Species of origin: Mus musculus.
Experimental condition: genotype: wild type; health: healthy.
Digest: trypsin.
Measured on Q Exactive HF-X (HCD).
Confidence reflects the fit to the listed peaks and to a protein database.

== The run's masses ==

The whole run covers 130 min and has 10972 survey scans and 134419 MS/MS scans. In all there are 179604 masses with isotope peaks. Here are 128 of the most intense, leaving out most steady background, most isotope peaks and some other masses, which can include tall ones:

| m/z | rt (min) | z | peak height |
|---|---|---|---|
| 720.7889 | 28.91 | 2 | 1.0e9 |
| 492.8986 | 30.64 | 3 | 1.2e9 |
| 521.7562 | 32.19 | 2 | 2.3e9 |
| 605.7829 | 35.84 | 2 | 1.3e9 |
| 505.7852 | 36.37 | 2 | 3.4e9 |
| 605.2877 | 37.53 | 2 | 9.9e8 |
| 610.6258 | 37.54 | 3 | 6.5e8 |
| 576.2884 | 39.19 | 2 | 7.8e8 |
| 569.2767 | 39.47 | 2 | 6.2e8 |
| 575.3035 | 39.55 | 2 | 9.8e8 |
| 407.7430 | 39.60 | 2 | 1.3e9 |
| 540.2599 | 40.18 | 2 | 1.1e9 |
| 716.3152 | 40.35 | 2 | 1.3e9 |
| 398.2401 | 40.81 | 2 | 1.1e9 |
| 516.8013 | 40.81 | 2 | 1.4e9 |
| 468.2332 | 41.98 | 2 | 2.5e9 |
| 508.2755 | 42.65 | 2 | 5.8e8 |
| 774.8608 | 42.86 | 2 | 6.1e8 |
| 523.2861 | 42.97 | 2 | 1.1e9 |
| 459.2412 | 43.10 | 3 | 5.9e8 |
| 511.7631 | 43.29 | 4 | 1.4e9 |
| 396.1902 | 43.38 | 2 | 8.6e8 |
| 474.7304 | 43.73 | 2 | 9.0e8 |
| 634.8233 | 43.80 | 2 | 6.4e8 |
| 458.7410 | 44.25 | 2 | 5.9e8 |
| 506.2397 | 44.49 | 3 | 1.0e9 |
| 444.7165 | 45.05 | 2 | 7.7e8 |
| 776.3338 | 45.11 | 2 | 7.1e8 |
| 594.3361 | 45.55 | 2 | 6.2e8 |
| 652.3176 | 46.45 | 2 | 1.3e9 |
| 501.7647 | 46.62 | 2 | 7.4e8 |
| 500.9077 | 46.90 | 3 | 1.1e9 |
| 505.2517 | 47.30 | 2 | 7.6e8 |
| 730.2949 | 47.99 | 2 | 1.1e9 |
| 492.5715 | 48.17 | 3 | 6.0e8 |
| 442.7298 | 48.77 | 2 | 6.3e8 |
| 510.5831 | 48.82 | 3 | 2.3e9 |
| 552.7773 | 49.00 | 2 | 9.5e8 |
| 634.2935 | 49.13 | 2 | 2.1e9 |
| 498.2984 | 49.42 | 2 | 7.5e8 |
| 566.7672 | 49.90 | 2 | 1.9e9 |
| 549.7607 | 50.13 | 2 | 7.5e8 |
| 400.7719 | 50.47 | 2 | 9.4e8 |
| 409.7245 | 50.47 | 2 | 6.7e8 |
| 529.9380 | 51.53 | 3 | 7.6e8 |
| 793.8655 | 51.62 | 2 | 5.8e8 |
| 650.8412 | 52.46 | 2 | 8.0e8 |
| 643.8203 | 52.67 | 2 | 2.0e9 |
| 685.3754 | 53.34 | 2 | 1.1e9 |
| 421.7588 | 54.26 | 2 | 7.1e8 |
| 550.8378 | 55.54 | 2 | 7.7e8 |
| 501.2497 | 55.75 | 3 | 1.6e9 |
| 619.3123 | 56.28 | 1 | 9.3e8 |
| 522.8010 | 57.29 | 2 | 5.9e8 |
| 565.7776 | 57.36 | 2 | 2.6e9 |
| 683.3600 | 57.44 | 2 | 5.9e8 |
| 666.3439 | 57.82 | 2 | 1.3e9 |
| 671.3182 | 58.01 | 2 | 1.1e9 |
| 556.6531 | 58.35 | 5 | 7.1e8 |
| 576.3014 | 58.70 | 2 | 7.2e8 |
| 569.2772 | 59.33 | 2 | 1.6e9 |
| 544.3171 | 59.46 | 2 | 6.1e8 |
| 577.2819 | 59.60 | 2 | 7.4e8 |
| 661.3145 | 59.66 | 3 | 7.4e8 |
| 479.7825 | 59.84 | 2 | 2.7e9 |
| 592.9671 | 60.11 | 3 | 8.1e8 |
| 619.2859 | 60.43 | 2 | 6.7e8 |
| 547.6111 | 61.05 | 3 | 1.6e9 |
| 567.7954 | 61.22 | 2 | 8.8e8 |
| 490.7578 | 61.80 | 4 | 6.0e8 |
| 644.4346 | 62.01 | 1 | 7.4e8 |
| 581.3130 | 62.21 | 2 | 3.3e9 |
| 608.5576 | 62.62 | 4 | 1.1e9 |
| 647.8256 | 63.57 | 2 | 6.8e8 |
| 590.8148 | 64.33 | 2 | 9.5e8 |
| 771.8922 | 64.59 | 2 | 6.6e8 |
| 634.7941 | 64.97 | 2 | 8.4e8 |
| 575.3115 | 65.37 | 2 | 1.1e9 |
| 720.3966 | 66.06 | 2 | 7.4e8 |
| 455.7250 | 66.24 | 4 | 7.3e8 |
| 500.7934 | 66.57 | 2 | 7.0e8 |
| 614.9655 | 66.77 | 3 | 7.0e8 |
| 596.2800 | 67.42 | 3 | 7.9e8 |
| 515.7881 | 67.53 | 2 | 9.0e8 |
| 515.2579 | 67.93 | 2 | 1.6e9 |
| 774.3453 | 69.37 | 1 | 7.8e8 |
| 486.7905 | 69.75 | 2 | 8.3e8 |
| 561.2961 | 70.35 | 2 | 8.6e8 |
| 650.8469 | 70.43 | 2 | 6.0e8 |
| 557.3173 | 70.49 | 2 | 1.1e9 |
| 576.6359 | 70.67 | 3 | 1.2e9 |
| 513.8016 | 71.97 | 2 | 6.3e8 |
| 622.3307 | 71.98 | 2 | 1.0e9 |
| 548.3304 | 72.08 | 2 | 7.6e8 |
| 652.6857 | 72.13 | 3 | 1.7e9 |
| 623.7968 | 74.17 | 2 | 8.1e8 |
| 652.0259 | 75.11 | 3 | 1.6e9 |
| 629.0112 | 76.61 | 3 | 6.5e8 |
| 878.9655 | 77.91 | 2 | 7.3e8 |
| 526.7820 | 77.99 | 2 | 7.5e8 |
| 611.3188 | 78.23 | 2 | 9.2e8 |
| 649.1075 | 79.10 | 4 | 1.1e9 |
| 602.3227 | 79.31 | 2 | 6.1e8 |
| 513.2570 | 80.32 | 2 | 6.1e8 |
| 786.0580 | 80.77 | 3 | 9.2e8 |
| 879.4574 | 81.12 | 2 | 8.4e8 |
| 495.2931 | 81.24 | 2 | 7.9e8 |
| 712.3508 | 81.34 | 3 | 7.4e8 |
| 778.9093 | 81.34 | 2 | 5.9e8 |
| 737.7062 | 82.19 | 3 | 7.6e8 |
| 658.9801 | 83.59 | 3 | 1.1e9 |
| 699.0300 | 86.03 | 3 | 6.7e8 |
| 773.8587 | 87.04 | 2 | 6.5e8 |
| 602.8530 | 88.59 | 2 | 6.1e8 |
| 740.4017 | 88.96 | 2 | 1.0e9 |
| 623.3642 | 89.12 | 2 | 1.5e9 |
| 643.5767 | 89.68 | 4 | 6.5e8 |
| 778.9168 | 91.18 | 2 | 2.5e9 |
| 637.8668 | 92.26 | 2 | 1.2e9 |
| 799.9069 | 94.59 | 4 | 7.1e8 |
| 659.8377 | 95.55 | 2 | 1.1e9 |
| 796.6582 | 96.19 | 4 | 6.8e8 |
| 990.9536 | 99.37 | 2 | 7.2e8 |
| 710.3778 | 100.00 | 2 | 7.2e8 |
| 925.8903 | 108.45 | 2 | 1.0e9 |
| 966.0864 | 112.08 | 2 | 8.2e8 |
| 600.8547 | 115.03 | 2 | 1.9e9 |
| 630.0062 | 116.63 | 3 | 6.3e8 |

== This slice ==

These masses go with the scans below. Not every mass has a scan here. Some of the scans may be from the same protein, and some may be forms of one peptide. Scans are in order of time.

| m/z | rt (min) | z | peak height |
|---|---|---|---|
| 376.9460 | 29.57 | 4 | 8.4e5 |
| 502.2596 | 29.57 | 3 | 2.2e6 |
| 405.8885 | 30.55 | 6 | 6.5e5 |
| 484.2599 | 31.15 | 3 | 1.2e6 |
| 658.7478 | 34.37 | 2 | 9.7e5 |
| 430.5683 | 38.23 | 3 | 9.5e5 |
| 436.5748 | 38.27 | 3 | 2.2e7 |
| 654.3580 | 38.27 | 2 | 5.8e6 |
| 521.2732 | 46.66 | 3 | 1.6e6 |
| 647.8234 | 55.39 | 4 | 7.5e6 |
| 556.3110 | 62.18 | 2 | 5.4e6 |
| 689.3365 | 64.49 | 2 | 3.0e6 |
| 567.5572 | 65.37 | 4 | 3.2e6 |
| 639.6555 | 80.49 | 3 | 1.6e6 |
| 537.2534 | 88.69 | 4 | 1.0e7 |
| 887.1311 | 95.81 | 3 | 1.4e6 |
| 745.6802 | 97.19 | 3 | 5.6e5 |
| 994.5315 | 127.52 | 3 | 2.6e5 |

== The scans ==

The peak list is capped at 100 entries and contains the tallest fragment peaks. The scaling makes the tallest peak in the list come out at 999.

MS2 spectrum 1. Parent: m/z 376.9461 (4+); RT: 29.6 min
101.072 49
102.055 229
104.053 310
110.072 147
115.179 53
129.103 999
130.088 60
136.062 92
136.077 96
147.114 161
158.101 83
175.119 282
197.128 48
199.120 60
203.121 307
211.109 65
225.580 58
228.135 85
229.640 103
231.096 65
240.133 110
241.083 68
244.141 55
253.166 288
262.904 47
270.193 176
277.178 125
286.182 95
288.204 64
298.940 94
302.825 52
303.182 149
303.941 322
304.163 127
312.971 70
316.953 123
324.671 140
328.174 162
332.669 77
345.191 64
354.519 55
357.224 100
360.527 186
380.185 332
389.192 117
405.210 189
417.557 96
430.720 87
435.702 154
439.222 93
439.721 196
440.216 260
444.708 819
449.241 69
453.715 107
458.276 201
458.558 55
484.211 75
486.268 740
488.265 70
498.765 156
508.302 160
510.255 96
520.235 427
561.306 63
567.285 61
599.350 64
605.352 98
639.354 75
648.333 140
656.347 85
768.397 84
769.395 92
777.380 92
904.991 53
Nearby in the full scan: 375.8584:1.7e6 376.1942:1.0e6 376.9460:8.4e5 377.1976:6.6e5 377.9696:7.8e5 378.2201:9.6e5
Rank 1: LRSELEEKDTER, confident
Source protein: Cytospin-A (Specc1l, Q2KN98)
Ion assignments: 102.06 [imm E]; 175.12 [y1]; 253.17 [b2-NH3]; 270.19 [b2]; 304.16 [y2]; 324.67 [y5++]; 357.22 [b3]; 380.19 [y6-H2O++]; 389.19 [y6++]; 405.21 [y3]; 444.71 [y7-H2O++]; 453.72 [y7++]; 458.28 [a4]; 486.27 [b4]; 510.26 [y8++]; 520.24 [y4]; 599.35 [b5]; 648.33 [y5]; 777.38 [y6]

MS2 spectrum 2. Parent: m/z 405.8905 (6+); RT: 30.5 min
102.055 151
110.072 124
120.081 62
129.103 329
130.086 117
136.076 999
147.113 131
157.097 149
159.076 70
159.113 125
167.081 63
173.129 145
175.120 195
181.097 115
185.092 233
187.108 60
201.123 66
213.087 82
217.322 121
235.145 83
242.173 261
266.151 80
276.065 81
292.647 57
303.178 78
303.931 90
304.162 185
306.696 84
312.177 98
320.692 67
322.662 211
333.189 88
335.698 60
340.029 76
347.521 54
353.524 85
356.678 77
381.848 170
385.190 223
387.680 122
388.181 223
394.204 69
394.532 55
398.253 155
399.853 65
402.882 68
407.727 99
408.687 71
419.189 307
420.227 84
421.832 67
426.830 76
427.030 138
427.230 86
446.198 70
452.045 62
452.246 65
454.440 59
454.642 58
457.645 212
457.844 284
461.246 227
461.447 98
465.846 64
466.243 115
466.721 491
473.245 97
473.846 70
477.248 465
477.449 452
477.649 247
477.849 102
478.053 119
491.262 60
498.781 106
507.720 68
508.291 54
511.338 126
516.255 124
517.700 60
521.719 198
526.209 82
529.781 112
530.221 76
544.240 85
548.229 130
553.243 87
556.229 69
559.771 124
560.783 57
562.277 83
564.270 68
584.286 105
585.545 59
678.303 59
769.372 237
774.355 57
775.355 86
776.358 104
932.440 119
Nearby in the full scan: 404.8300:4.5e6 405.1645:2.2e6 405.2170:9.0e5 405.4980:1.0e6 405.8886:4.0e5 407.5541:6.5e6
Rank 1: no reliable match

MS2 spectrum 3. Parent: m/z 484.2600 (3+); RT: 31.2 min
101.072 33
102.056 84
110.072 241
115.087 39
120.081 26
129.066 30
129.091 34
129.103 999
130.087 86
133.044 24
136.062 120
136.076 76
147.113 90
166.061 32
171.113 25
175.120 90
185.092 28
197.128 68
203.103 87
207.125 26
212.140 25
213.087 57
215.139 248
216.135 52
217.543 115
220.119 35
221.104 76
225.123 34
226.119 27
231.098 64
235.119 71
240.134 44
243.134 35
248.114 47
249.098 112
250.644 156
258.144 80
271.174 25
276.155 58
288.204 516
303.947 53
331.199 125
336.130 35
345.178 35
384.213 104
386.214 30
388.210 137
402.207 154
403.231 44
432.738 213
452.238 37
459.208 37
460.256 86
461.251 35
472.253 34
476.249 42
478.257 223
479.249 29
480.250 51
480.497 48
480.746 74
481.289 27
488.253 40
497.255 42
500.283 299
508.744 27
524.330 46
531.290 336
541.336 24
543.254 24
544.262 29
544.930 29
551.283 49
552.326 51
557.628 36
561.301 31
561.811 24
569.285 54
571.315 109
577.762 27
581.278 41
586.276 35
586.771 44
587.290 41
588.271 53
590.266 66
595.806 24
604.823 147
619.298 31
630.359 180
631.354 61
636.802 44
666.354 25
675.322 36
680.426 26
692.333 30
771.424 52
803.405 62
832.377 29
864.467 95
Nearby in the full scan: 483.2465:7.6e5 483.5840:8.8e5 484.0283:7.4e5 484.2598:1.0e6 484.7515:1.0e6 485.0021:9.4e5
Rank 1: ELSKEPHVATSPR, confident
Source protein: Aminopeptidase NAALADL1 (Naaladl1, Q7M758)
Ion assignments: 102.06 [a1]; 110.07 [imm H]; 175.12 [y1]; 215.14 [a2]; 225.12 [b2-H2O]; 243.13 [b2]; 345.18 [int SKE]; 384.21 [y7++]; 402.21 [b7-H2O++]; 432.74 [y8++]; 452.24 [b8-NH3++]; 460.26 [y4]; 478.26 [precursor-H2O+++]; 488.25 [y9-H2O++]; 497.26 [y9++]; 531.29 [y5]; 561.30 [y10++]; 569.29 [b5-H2O]; 604.82 [y11++]; 630.36 [y6]; 666.35 [b6-H2O]; 803.41 [b7-H2O]; 864.47 [y8]

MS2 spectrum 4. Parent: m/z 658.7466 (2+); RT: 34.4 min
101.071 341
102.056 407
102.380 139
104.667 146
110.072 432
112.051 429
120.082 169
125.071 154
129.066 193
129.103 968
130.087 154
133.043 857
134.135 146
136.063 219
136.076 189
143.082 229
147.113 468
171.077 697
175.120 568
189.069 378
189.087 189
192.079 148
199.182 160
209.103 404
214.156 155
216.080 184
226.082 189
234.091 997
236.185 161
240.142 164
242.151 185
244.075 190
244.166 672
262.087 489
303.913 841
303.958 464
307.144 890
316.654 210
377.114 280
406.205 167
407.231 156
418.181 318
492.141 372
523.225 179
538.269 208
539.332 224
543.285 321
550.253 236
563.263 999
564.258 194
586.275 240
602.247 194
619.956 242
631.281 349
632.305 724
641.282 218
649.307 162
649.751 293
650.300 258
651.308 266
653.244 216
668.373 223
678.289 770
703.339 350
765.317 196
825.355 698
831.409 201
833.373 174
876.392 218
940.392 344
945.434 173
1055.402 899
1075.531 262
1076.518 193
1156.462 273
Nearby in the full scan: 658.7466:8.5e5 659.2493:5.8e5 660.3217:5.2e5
Rank 1: C(cam)TDDFN(deam)GAQC(cam)K, confident
Source protein: 26S proteasome regulatory subunit 6A (Psmc3, O88685)
Ion assignments: 101.07 [imm Q]; 120.08 [imm F]; 129.10 [y1-H2O]; 130.09 [y1-NH3]; 133.04 [a1]; 147.11 [y1]; 234.09 [a2]; 244.08 [b2-H2O]; 262.09 [b2]; 307.14 [y2]; 377.11 [b3]; 418.18 [y3-NH3]; 492.14 [b4]; 563.26 [y5]; 649.75 [precursor-H2O++]; 678.29 [y6]; 825.36 [y7]; 940.39 [y8]; 1156.46 [y10]

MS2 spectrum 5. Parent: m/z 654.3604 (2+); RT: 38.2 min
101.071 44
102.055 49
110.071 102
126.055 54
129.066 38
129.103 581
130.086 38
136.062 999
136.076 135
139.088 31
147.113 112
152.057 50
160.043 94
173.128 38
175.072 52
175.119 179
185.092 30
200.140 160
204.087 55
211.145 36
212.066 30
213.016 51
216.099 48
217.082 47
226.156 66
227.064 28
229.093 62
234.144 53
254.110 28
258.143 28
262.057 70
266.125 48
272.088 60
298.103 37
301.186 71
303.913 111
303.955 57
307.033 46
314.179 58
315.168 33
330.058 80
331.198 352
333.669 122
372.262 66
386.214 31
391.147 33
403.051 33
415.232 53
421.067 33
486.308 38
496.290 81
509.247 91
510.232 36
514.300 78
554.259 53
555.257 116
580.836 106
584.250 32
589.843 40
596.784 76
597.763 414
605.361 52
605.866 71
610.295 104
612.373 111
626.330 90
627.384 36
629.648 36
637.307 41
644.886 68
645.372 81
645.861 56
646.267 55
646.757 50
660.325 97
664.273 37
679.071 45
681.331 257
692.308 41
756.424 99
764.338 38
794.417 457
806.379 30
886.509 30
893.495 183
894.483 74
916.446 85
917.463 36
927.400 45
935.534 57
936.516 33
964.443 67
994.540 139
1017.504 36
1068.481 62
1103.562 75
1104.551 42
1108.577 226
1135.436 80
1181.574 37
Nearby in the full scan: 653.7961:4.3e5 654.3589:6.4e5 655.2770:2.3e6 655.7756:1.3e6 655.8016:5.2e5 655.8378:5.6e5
Rank 1: AKNTVIATGGYGR, confident
Source protein: Succinate dehydrogenase [ubiquinone] flavoprotein subunit, mitochondrial (Sdha, Q8K2B3)
Ion assignments: 136.08 [imm Y]; 175.12 [y1]; 200.14 [b2]; 216.10 [int TGG]; 314.18 [b3]; 315.17 [int NTV]; 415.23 [b4]; 486.31 [a5]; 496.29 [b5-H2O]; 509.25 [y5]; 514.30 [b5]; 610.30 [y6]; 627.38 [b6]; 681.33 [y7]; 794.42 [y8]; 994.54 [y10]; 1108.58 [y11]

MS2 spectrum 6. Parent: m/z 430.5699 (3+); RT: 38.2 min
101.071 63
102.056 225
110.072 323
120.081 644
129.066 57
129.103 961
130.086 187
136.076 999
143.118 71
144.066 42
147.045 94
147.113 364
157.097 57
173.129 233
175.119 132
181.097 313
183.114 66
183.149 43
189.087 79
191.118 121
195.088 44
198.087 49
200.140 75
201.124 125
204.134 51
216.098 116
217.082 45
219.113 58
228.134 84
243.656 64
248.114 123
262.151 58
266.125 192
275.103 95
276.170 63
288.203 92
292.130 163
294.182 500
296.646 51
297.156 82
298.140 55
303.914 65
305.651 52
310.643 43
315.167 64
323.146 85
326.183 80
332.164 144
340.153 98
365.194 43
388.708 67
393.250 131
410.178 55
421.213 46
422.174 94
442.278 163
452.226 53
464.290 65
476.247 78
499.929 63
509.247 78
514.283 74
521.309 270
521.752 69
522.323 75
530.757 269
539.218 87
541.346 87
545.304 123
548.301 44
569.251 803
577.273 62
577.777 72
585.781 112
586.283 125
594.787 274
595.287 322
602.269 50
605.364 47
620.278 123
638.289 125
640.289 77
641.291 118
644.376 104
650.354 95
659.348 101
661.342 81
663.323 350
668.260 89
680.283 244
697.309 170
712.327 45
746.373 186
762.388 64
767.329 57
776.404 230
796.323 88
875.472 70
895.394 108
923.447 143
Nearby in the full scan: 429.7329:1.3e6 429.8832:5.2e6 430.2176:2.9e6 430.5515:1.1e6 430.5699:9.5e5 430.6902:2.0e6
Compared with scan 5, the neutral mass is about 18.02 Da lighter. Recurring here: scan 5's b2, y1 and y5. Shifted by that mass: that scan's y7 to 663.32, y8 to 776.40.
Rank 1: AKNTVIAT(-h2o)GGYGR, leaning
Source protein: Succinate dehydrogenase [ubiquinone] flavoprotein subunit, mitochondrial (Sdha, Q8K2B3), if the peptide is right
Ion assignments: 136.08 [imm Y]; 175.12 [y1]; 183.11 [b2-NH3]; 200.14 [b2]; 296.65 [y6++]; 297.16 [b3-NH3]; 332.16 [y7++]; 388.71 [y8++]; 452.23 [y4]; 509.25 [y5]; 663.32 [y7]; 776.40 [y8]; 875.47 [y9]

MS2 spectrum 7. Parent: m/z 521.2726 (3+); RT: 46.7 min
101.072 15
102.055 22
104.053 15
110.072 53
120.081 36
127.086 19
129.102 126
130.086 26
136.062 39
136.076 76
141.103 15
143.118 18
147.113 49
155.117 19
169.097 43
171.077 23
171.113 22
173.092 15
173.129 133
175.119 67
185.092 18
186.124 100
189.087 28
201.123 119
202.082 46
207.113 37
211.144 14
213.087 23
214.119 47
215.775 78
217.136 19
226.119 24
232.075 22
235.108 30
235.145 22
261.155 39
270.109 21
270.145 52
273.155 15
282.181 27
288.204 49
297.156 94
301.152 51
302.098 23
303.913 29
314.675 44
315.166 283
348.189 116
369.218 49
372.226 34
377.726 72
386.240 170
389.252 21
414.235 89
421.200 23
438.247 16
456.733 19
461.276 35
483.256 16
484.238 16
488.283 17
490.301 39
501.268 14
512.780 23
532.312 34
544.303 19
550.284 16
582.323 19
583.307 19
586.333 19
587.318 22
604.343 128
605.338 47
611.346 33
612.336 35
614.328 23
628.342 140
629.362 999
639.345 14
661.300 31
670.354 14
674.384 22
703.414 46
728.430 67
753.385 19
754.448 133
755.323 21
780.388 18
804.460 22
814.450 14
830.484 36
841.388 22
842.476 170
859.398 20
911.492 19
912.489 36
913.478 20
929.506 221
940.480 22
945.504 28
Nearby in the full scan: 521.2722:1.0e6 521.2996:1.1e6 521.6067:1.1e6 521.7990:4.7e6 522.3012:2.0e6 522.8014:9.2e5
Rank 1: AC(cam)KVDSPTVNTTLR, fairly confident
Source protein: Kinesin light chain 2 (Klc2, O88448)
Ion assignments: 175.12 [y1]; 186.12 [y3-H2O++]; 232.08 [b2]; 288.20 [y2]; 372.23 [y3-NH3]; 389.25 [y3]; 421.20 [b8-H2O++]; 490.30 [y4]; 586.33 [y5-H2O]; 587.32 [y5-NH3]; 604.34 [y5]; 661.30 [b6]; 703.41 [y6]; 804.46 [y7]; 841.39 [b8-H2O]; 859.40 [b8]

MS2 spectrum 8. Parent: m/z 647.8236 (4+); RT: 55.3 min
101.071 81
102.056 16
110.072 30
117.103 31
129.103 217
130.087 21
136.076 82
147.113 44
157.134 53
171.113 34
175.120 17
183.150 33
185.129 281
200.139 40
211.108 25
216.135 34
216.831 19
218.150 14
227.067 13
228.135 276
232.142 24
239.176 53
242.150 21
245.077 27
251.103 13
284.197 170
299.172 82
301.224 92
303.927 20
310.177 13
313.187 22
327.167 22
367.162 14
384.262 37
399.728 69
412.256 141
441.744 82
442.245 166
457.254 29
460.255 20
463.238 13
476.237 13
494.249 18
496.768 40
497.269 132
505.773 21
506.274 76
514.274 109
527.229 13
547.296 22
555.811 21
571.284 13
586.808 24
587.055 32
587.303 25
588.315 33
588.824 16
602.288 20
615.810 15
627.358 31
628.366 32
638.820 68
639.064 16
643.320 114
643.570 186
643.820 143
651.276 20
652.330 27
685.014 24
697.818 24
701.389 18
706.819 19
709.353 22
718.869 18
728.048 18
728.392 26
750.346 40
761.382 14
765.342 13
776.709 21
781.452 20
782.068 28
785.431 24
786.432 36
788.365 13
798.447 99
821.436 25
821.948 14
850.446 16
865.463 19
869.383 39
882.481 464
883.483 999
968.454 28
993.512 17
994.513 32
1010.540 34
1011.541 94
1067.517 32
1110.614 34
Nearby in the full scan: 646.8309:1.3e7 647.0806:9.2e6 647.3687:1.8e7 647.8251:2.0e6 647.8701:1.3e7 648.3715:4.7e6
Rank 1: EDYKVRVDEYDYSKPIQGQQK, fairly confident
Source protein: Succinate dehydrogenase [ubiquinone] flavoprotein subunit, mitochondrial (Sdha, Q8K2B3)
Ion assignments: 101.07 [imm Q]; 102.06 [a1]; 129.10 [y1-H2O]; 130.09 [y1-NH3]; 136.08 [imm Y]; 147.11 [y1]; 227.07 [b2-H2O]; 245.08 [b2]; 399.73 [y7++]; 442.25 [y4-H2O]; 460.26 [y4]; 494.25 [b8-H2O++]; 571.28 [y5-NH3]; 586.81 [y19++++]; 587.06 [y19++++ M+1]; 587.30 [y19++++ M+2]; 588.32 [y5]; 588.82 [y10++]; 643.32 [precursor-H2O++++]; 643.57 [precursor-NH3++++]; 643.82 [precursor-NH3++++ M+1]; 685.01 [y17+++]; 697.82 [b11-H2O++]; 701.39 [y6]; 706.82 [b11++]; 718.87 [y12-H2O++]; 782.07 [y19+++]; 788.37 [b12++]; 798.45 [y7]
Likely also present: QVVVC(cam)GYGEVGK, charge 2, m/z 647.83; its peaks: 228.14 [b2]; 652.33 [y6]; 709.35 [y7]; 869.38 [y8]; 968.45 [y9]; 1067.52 [y10]

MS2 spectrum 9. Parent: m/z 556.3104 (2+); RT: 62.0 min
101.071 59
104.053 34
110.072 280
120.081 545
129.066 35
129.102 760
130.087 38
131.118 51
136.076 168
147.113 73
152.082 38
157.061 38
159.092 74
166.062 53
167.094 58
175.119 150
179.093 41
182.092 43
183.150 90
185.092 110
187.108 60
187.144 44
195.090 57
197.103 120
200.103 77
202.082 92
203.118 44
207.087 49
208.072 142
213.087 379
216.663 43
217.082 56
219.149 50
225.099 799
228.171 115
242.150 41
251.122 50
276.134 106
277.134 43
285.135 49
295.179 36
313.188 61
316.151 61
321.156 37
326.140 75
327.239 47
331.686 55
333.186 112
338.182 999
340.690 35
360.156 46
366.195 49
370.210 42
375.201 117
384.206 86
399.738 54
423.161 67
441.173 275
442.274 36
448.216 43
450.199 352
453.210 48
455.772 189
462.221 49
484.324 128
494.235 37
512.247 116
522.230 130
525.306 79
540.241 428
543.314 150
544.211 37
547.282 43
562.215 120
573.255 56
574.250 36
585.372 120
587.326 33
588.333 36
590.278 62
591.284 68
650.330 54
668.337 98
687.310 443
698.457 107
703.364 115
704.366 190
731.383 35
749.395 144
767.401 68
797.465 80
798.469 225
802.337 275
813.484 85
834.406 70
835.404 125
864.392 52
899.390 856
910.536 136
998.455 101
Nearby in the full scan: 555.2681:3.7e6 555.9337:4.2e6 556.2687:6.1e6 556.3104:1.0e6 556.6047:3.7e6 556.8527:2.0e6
Rank 1: SNPDITPVLR, fairly confident
Source protein: Estradiol 17-beta-dehydrogenase 2 (Hsd17b2, P51658)
Ion assignments: 175.12 [y1]; 202.08 [b2]; 455.77 [y8++]; 484.32 [y4]; 585.37 [y5]; 698.46 [y6]; 813.48 [y7]; 910.54 [y8]

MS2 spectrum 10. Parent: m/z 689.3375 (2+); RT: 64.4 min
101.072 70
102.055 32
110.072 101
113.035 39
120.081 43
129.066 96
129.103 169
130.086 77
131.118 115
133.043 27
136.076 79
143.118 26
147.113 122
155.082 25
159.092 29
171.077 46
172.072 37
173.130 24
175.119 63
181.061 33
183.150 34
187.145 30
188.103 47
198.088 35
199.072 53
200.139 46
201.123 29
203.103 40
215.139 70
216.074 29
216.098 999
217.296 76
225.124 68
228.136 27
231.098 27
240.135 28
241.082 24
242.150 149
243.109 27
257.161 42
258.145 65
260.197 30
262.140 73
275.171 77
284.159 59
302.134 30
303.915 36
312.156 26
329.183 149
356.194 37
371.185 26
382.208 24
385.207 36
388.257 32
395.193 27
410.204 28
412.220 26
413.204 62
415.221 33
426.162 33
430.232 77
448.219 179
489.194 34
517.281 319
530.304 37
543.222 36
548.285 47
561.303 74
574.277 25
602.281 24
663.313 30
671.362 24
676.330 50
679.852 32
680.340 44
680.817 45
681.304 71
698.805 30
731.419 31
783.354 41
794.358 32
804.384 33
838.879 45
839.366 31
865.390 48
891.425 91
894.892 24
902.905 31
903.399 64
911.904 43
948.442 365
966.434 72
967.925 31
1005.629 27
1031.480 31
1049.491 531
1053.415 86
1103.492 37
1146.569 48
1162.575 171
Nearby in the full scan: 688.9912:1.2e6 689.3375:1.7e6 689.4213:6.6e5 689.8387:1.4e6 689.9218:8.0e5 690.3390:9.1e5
Rank 1: TNITGSQDIWDK, confident
Source protein: Estradiol 17-beta-dehydrogenase 2 (Hsd17b2, P51658)
Ion assignments: 101.07 [imm Q]; 129.10 [y1-H2O]; 130.09 [y1-NH3]; 147.11 [y1]; 159.09 [imm W]; 187.15 [int IT-CO]; 188.10 [a2]; 198.09 [b2-H2O]; 199.07 [b2-NH3]; 200.14 [int NI-CO]; 215.14 [int IT]; 216.10 [b2]; 228.14 [int NI]; 262.14 [y2]; 312.16 [b3-NH3]; 329.18 [b3]; 412.22 [b4-H2O]; 413.20 [b4-NH3]; 430.23 [b4]; 448.22 [y3]; 561.30 [y4]; 676.33 [y5]; 680.82 [precursor-NH3++]; 804.38 [y6]; 891.43 [y7]; 948.44 [y8]; 1031.48 [y9-H2O]; 1049.49 [y9]; 1162.58 [y10]

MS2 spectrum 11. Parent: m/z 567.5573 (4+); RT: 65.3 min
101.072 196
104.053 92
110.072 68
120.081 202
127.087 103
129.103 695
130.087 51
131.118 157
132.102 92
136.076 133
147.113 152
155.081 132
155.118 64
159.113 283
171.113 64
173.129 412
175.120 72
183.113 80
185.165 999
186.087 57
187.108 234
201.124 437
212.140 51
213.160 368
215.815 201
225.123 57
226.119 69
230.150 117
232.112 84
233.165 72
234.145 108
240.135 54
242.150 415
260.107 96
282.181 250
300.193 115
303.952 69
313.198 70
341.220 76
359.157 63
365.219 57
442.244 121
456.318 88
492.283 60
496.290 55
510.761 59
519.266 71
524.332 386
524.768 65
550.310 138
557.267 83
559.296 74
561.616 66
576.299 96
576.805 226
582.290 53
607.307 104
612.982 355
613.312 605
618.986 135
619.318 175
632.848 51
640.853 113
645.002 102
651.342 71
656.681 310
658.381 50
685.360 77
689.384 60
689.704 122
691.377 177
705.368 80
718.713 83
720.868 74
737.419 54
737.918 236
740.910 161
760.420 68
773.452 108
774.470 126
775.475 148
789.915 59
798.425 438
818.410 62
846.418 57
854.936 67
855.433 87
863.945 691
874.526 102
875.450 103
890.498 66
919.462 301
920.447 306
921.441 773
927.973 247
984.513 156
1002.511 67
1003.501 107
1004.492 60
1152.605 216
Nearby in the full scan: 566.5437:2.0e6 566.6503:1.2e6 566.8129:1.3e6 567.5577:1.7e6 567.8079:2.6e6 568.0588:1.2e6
Rank 1: LSVLQMDVTKPEQIKDAHSK, confident
Source protein: Estradiol 17-beta-dehydrogenase 2 (Hsd17b2, P51658)
Ion assignments: 101.07 [imm Q]; 104.05 [imm M]; 110.07 [imm H]; 129.10 [y1-H2O]; 130.09 [y1-NH3]; 147.11 [y1]; 173.13 [a2]; 183.11 [b2-H2O]; 201.12 [b2]; 234.15 [y2]; 282.18 [b3-H2O]; 300.19 [b3]; 341.22 [int VLQ]; 442.24 [y4]; 557.27 [y5]; 576.30 [y15+++]; 576.81 [y10++]; 618.99 [y16+++]; 619.32 [y16+++ M+1]; 640.85 [y11++]; 656.68 [y17+++]; 685.36 [y6]; 689.70 [y18+++]; 691.38 [y12++]; 718.71 [y19+++]; 740.91 [y13++]; 789.92 [y14-NH3++]; 798.43 [y14++]; 854.94 [y15-H2O++]; 855.43 [y15-NH3++]; 863.95 [y15++]; 919.46 [y16-NH3++]; 927.97 [y16++]; 984.51 [y17++]; 1152.61 [y10]

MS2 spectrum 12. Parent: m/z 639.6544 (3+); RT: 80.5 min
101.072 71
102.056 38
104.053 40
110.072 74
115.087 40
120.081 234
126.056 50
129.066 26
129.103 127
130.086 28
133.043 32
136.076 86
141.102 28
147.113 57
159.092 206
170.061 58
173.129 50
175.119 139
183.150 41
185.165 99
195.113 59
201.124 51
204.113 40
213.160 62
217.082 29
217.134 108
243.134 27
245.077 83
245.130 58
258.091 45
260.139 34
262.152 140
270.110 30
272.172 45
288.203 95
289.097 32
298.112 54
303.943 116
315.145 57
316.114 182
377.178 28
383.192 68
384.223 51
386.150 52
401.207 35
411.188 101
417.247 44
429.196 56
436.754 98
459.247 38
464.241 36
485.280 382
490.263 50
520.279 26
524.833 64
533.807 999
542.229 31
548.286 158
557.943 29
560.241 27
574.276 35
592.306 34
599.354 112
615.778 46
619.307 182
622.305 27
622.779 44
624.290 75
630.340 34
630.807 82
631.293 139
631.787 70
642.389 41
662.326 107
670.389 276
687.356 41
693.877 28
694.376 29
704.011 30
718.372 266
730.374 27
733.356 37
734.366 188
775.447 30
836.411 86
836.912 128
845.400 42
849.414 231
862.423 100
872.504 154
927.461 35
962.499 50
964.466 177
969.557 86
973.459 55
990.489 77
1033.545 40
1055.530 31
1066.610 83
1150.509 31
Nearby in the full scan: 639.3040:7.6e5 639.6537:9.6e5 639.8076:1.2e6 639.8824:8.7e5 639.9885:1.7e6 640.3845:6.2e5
Rank 1: LSRLEAPC(cam)QQWMELR, confident
Source protein: 5-hydroxyisourate hydrolase (Urah, Q9CRB3)
Ion assignments: 101.07 [imm Q]; 102.06 [imm E]; 104.05 [imm M]; 133.04 [imm C(cam)]; 159.09 [imm W]; 173.13 [a2]; 175.12 [y1]; 201.12 [b2]; 288.20 [y2]; 384.22 [b7++]; 386.15 [int PC(cam)Q]; 417.25 [y3]; 464.24 [b8++]; 548.29 [y4]; 592.31 [b10++]; 599.35 [b5]; 615.78 [y9-NH3++]; 624.29 [y9++]; 642.39 [a6]; 670.39 [b6]; 734.37 [y5]; 845.40 [y6-NH3]; 862.42 [y6]; 927.46 [b8]; 973.46 [y7-NH3]; 990.49 [y7]; 1055.53 [b9]; 1150.51 [y8]
Likely also present: EDALMVELDSR, charge 2, m/z 639.30; its peaks: 245.08 [b2]; 262.15 [y2]; 316.11 [b3]; 377.18 [y3]; 429.20 [b4]; 490.26 [y4]; 560.24 [b5]; 619.31 [y5]; 718.37 [y6]; 849.41 [y7]; 962.50 [y8]

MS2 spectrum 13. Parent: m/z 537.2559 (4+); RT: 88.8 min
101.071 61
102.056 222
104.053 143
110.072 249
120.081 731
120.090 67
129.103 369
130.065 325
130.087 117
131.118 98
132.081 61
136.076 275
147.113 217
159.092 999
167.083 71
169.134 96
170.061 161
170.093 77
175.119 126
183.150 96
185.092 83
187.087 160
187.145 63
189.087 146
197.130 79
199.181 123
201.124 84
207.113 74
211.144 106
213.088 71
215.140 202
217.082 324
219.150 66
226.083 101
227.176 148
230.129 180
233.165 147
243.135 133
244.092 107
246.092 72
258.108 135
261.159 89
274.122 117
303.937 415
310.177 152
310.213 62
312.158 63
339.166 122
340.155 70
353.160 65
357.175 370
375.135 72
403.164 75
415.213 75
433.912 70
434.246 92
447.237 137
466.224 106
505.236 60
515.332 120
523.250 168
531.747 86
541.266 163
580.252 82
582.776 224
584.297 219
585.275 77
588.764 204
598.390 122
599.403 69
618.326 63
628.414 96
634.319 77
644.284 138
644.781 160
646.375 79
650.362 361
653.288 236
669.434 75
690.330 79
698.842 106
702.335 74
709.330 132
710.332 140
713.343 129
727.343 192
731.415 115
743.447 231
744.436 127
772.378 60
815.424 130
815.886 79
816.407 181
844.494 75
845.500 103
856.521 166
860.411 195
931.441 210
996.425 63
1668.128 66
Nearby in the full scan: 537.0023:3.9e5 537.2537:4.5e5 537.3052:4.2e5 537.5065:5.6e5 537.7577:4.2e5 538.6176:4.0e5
Rank 1: IC(cam)ELSFETEHMLLQHMK, fairly confident
Source protein: Zinc finger protein 280C (Znf280c, Q6P3Y5)
Ion assignments: 101.07 [imm Q]; 102.06 [imm E]; 104.05 [imm M]; 110.07 [imm H]; 120.08 [imm F]; 129.10 [y1-H2O]; 130.09 [y1-NH3]; 147.11 [y1]; 274.12 [b2]; 403.16 [b3]; 415.21 [y3]; 466.22 [y11+++]; 585.28 [b5-H2O]; 634.32 [y10++]; 690.33 [y11-NH3++]; 698.84 [y11++]; 772.38 [y12++]; 815.89 [y13++]
Likely also present: QEVPSWLENMAFEHHYK, charge 4, m/z 537.00; its peaks: 258.11 [b2]; 310.18 [y2]; 357.18 [b3]; 447.24 [y3]; 541.27 [b5]; 584.30 [y4]; 713.34 [y5]; 727.34 [b6]; 860.41 [y6]; 931.44 [y7]

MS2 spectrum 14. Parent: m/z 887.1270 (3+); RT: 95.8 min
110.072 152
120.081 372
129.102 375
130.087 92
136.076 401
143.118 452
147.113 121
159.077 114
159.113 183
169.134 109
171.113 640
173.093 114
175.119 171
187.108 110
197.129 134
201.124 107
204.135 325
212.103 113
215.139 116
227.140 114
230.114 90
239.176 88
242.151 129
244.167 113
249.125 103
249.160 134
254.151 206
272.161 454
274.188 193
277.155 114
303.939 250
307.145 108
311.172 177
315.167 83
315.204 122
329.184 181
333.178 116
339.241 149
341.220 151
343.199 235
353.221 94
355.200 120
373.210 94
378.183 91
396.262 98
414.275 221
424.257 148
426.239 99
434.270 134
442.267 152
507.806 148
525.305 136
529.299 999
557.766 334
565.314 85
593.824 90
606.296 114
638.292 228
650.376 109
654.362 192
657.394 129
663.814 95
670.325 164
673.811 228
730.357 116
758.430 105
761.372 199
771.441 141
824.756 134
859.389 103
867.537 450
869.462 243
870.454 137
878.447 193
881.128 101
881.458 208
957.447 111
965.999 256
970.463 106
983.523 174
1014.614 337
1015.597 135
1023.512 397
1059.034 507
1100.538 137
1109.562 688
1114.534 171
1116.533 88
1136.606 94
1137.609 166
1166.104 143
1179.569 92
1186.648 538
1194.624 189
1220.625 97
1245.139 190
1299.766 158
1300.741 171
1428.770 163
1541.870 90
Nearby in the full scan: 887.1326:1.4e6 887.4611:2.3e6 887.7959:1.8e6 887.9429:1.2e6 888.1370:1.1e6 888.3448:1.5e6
Rank 1: TLGALYRPEGKLEAAHTLEDC(cam)ASR picked at isotope +1, tentative
Source protein: Kinesin light chain 2 (Klc2, O88448), if the peptide is right
Ion assignments: 110.07 [imm H]; 136.08 [imm Y]; 175.12 [y1]; 197.13 [b2-H2O]; 215.14 [b2]; 244.17 [a3]; 254.15 [b3-H2O]; 272.16 [b3]; 315.20 [a4]; 343.20 [b4]; 650.38 [b12++]

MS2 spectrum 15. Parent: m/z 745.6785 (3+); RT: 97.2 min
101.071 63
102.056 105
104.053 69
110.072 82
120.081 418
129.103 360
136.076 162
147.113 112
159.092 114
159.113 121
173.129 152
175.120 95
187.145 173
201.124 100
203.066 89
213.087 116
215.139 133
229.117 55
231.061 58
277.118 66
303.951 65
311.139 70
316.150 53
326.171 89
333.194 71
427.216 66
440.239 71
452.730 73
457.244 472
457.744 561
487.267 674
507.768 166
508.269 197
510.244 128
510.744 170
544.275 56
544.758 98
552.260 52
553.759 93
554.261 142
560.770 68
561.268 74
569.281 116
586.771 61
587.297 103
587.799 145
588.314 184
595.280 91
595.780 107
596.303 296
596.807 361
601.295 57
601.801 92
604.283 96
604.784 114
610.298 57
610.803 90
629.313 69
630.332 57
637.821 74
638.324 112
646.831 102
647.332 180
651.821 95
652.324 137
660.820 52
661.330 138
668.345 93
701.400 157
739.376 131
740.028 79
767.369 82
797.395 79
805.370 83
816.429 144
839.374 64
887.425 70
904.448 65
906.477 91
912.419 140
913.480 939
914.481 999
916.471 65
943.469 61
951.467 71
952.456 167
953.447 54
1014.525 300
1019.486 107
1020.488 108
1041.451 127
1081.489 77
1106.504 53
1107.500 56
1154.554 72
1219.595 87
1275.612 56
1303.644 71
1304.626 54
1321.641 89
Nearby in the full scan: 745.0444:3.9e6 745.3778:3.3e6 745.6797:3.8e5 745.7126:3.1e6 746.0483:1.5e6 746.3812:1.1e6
Rank 1: SDMKETIFELEDEVEQHR, fairly confident
Source protein: Cytospin-A (Specc1l, Q2KN98)
Ion assignments: 101.07 [imm Q]; 102.06 [imm E]; 104.05 [imm M]; 110.07 [imm H]; 120.08 [imm F]; 175.12 [y1]; 203.07 [b2]; 440.24 [y3]; 552.26 [y4-NH3]; 569.28 [y4]; 668.35 [y5]; 797.40 [y6]; 805.37 [b7]; 887.43 [y14++]; 912.42 [y7]; 951.47 [y15++]; 952.46 [b8]; 1041.45 [y8]; 1081.49 [b9]; 1154.55 [y9]

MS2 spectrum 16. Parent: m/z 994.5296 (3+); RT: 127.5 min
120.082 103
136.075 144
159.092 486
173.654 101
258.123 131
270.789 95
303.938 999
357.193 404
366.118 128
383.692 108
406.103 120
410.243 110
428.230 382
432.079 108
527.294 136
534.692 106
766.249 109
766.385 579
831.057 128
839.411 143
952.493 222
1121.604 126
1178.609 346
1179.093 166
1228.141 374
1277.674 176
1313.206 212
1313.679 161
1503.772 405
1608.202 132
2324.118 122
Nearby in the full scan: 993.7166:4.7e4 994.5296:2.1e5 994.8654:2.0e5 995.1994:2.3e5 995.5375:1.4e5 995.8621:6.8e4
Rank 1: GLWAVVNNAGVFHLPIDGELIPMSIYR, fairly confident
Source protein: Estradiol 17-beta-dehydrogenase 2 (Hsd17b2, P51658)
Ion assignments: 120.08 [imm F]; 136.08 [imm Y]; 159.09 [imm W]; 258.12 [int WA]; 357.19 [b3]; 383.69 [y6++]; 428.23 [b4]; 527.29 [b5]; 766.39 [y6]; 1121.60 [y9]; 1178.61 [y10]; 1228.14 [y22++]; 1277.67 [y23++]; 1313.21 [y24++]; 1313.68 [b25-H2O++]; 1503.77 [y13]

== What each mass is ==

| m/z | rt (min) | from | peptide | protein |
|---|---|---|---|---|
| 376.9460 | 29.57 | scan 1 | LRSELEEKDTER | Specc1l |
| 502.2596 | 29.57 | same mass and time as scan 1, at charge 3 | LRSELEEKDTER | Specc1l |
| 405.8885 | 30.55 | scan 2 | not assigned | - |
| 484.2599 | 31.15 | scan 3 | ELSKEPHVATSPR | Naaladl1 |
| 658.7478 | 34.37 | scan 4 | C(cam)TDDFN(deam)GAQC(cam)K | Psmc3 |
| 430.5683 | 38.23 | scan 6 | AKNTVIAT(-h2o)GGYGR (uncertain) | Sdha, if the peptide is right |
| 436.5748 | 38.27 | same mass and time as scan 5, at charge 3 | AKNTVIATGGYGR | Sdha |
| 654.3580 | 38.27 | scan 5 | AKNTVIATGGYGR | Sdha |
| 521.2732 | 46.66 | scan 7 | AC(cam)KVDSPTVNTTLR | Klc2 |
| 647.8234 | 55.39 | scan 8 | EDYKVRVDEYDYSKPIQGQQK | Sdha |
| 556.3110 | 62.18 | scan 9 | SNPDITPVLR | Hsd17b2 |
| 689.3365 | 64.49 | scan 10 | TNITGSQDIWDK | Hsd17b2 |
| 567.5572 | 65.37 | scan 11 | LSVLQMDVTKPEQIKDAHSK | Hsd17b2 |
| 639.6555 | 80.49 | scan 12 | LSRLEAPC(cam)QQWMELR | Urah |
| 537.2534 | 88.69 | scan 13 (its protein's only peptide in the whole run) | IC(cam)ELSFETEHMLLQHMK | Znf280c (rests on one peptide) |
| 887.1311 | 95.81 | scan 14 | TLGALYRPEGKLEAAHTLEDC(cam)ASR picked at isotope +1 (only a guess) | Klc2, if the peptide is right |
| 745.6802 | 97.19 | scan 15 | SDMKETIFELEDEVEQHR | Specc1l |
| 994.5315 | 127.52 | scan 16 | GLWAVVNNAGVFHLPIDGELIPMSIYR | Hsd17b2 |

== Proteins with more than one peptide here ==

- Scans 1 and 15: 2 peptides of Cytospin-A (Specc1l, Q2KN98). These scans cover residues 673-702 of its 1118 residues.
- Scans 5 and 8: 2 peptides of Succinate dehydrogenase [ubiquinone] flavoprotein subunit, mitochondrial (Sdha, Q8K2B3). These scans cover residues 249-261 and 595-615 of its 664 residues. Scan 6 may belong here too.
- Scans 9, 10, 11 and 16: 4 peptides of Estradiol 17-beta-dehydrogenase 2 (Hsd17b2, P51658). These scans cover residues 133-152, 161-187, 268-279 and 315-324 of its 381 residues.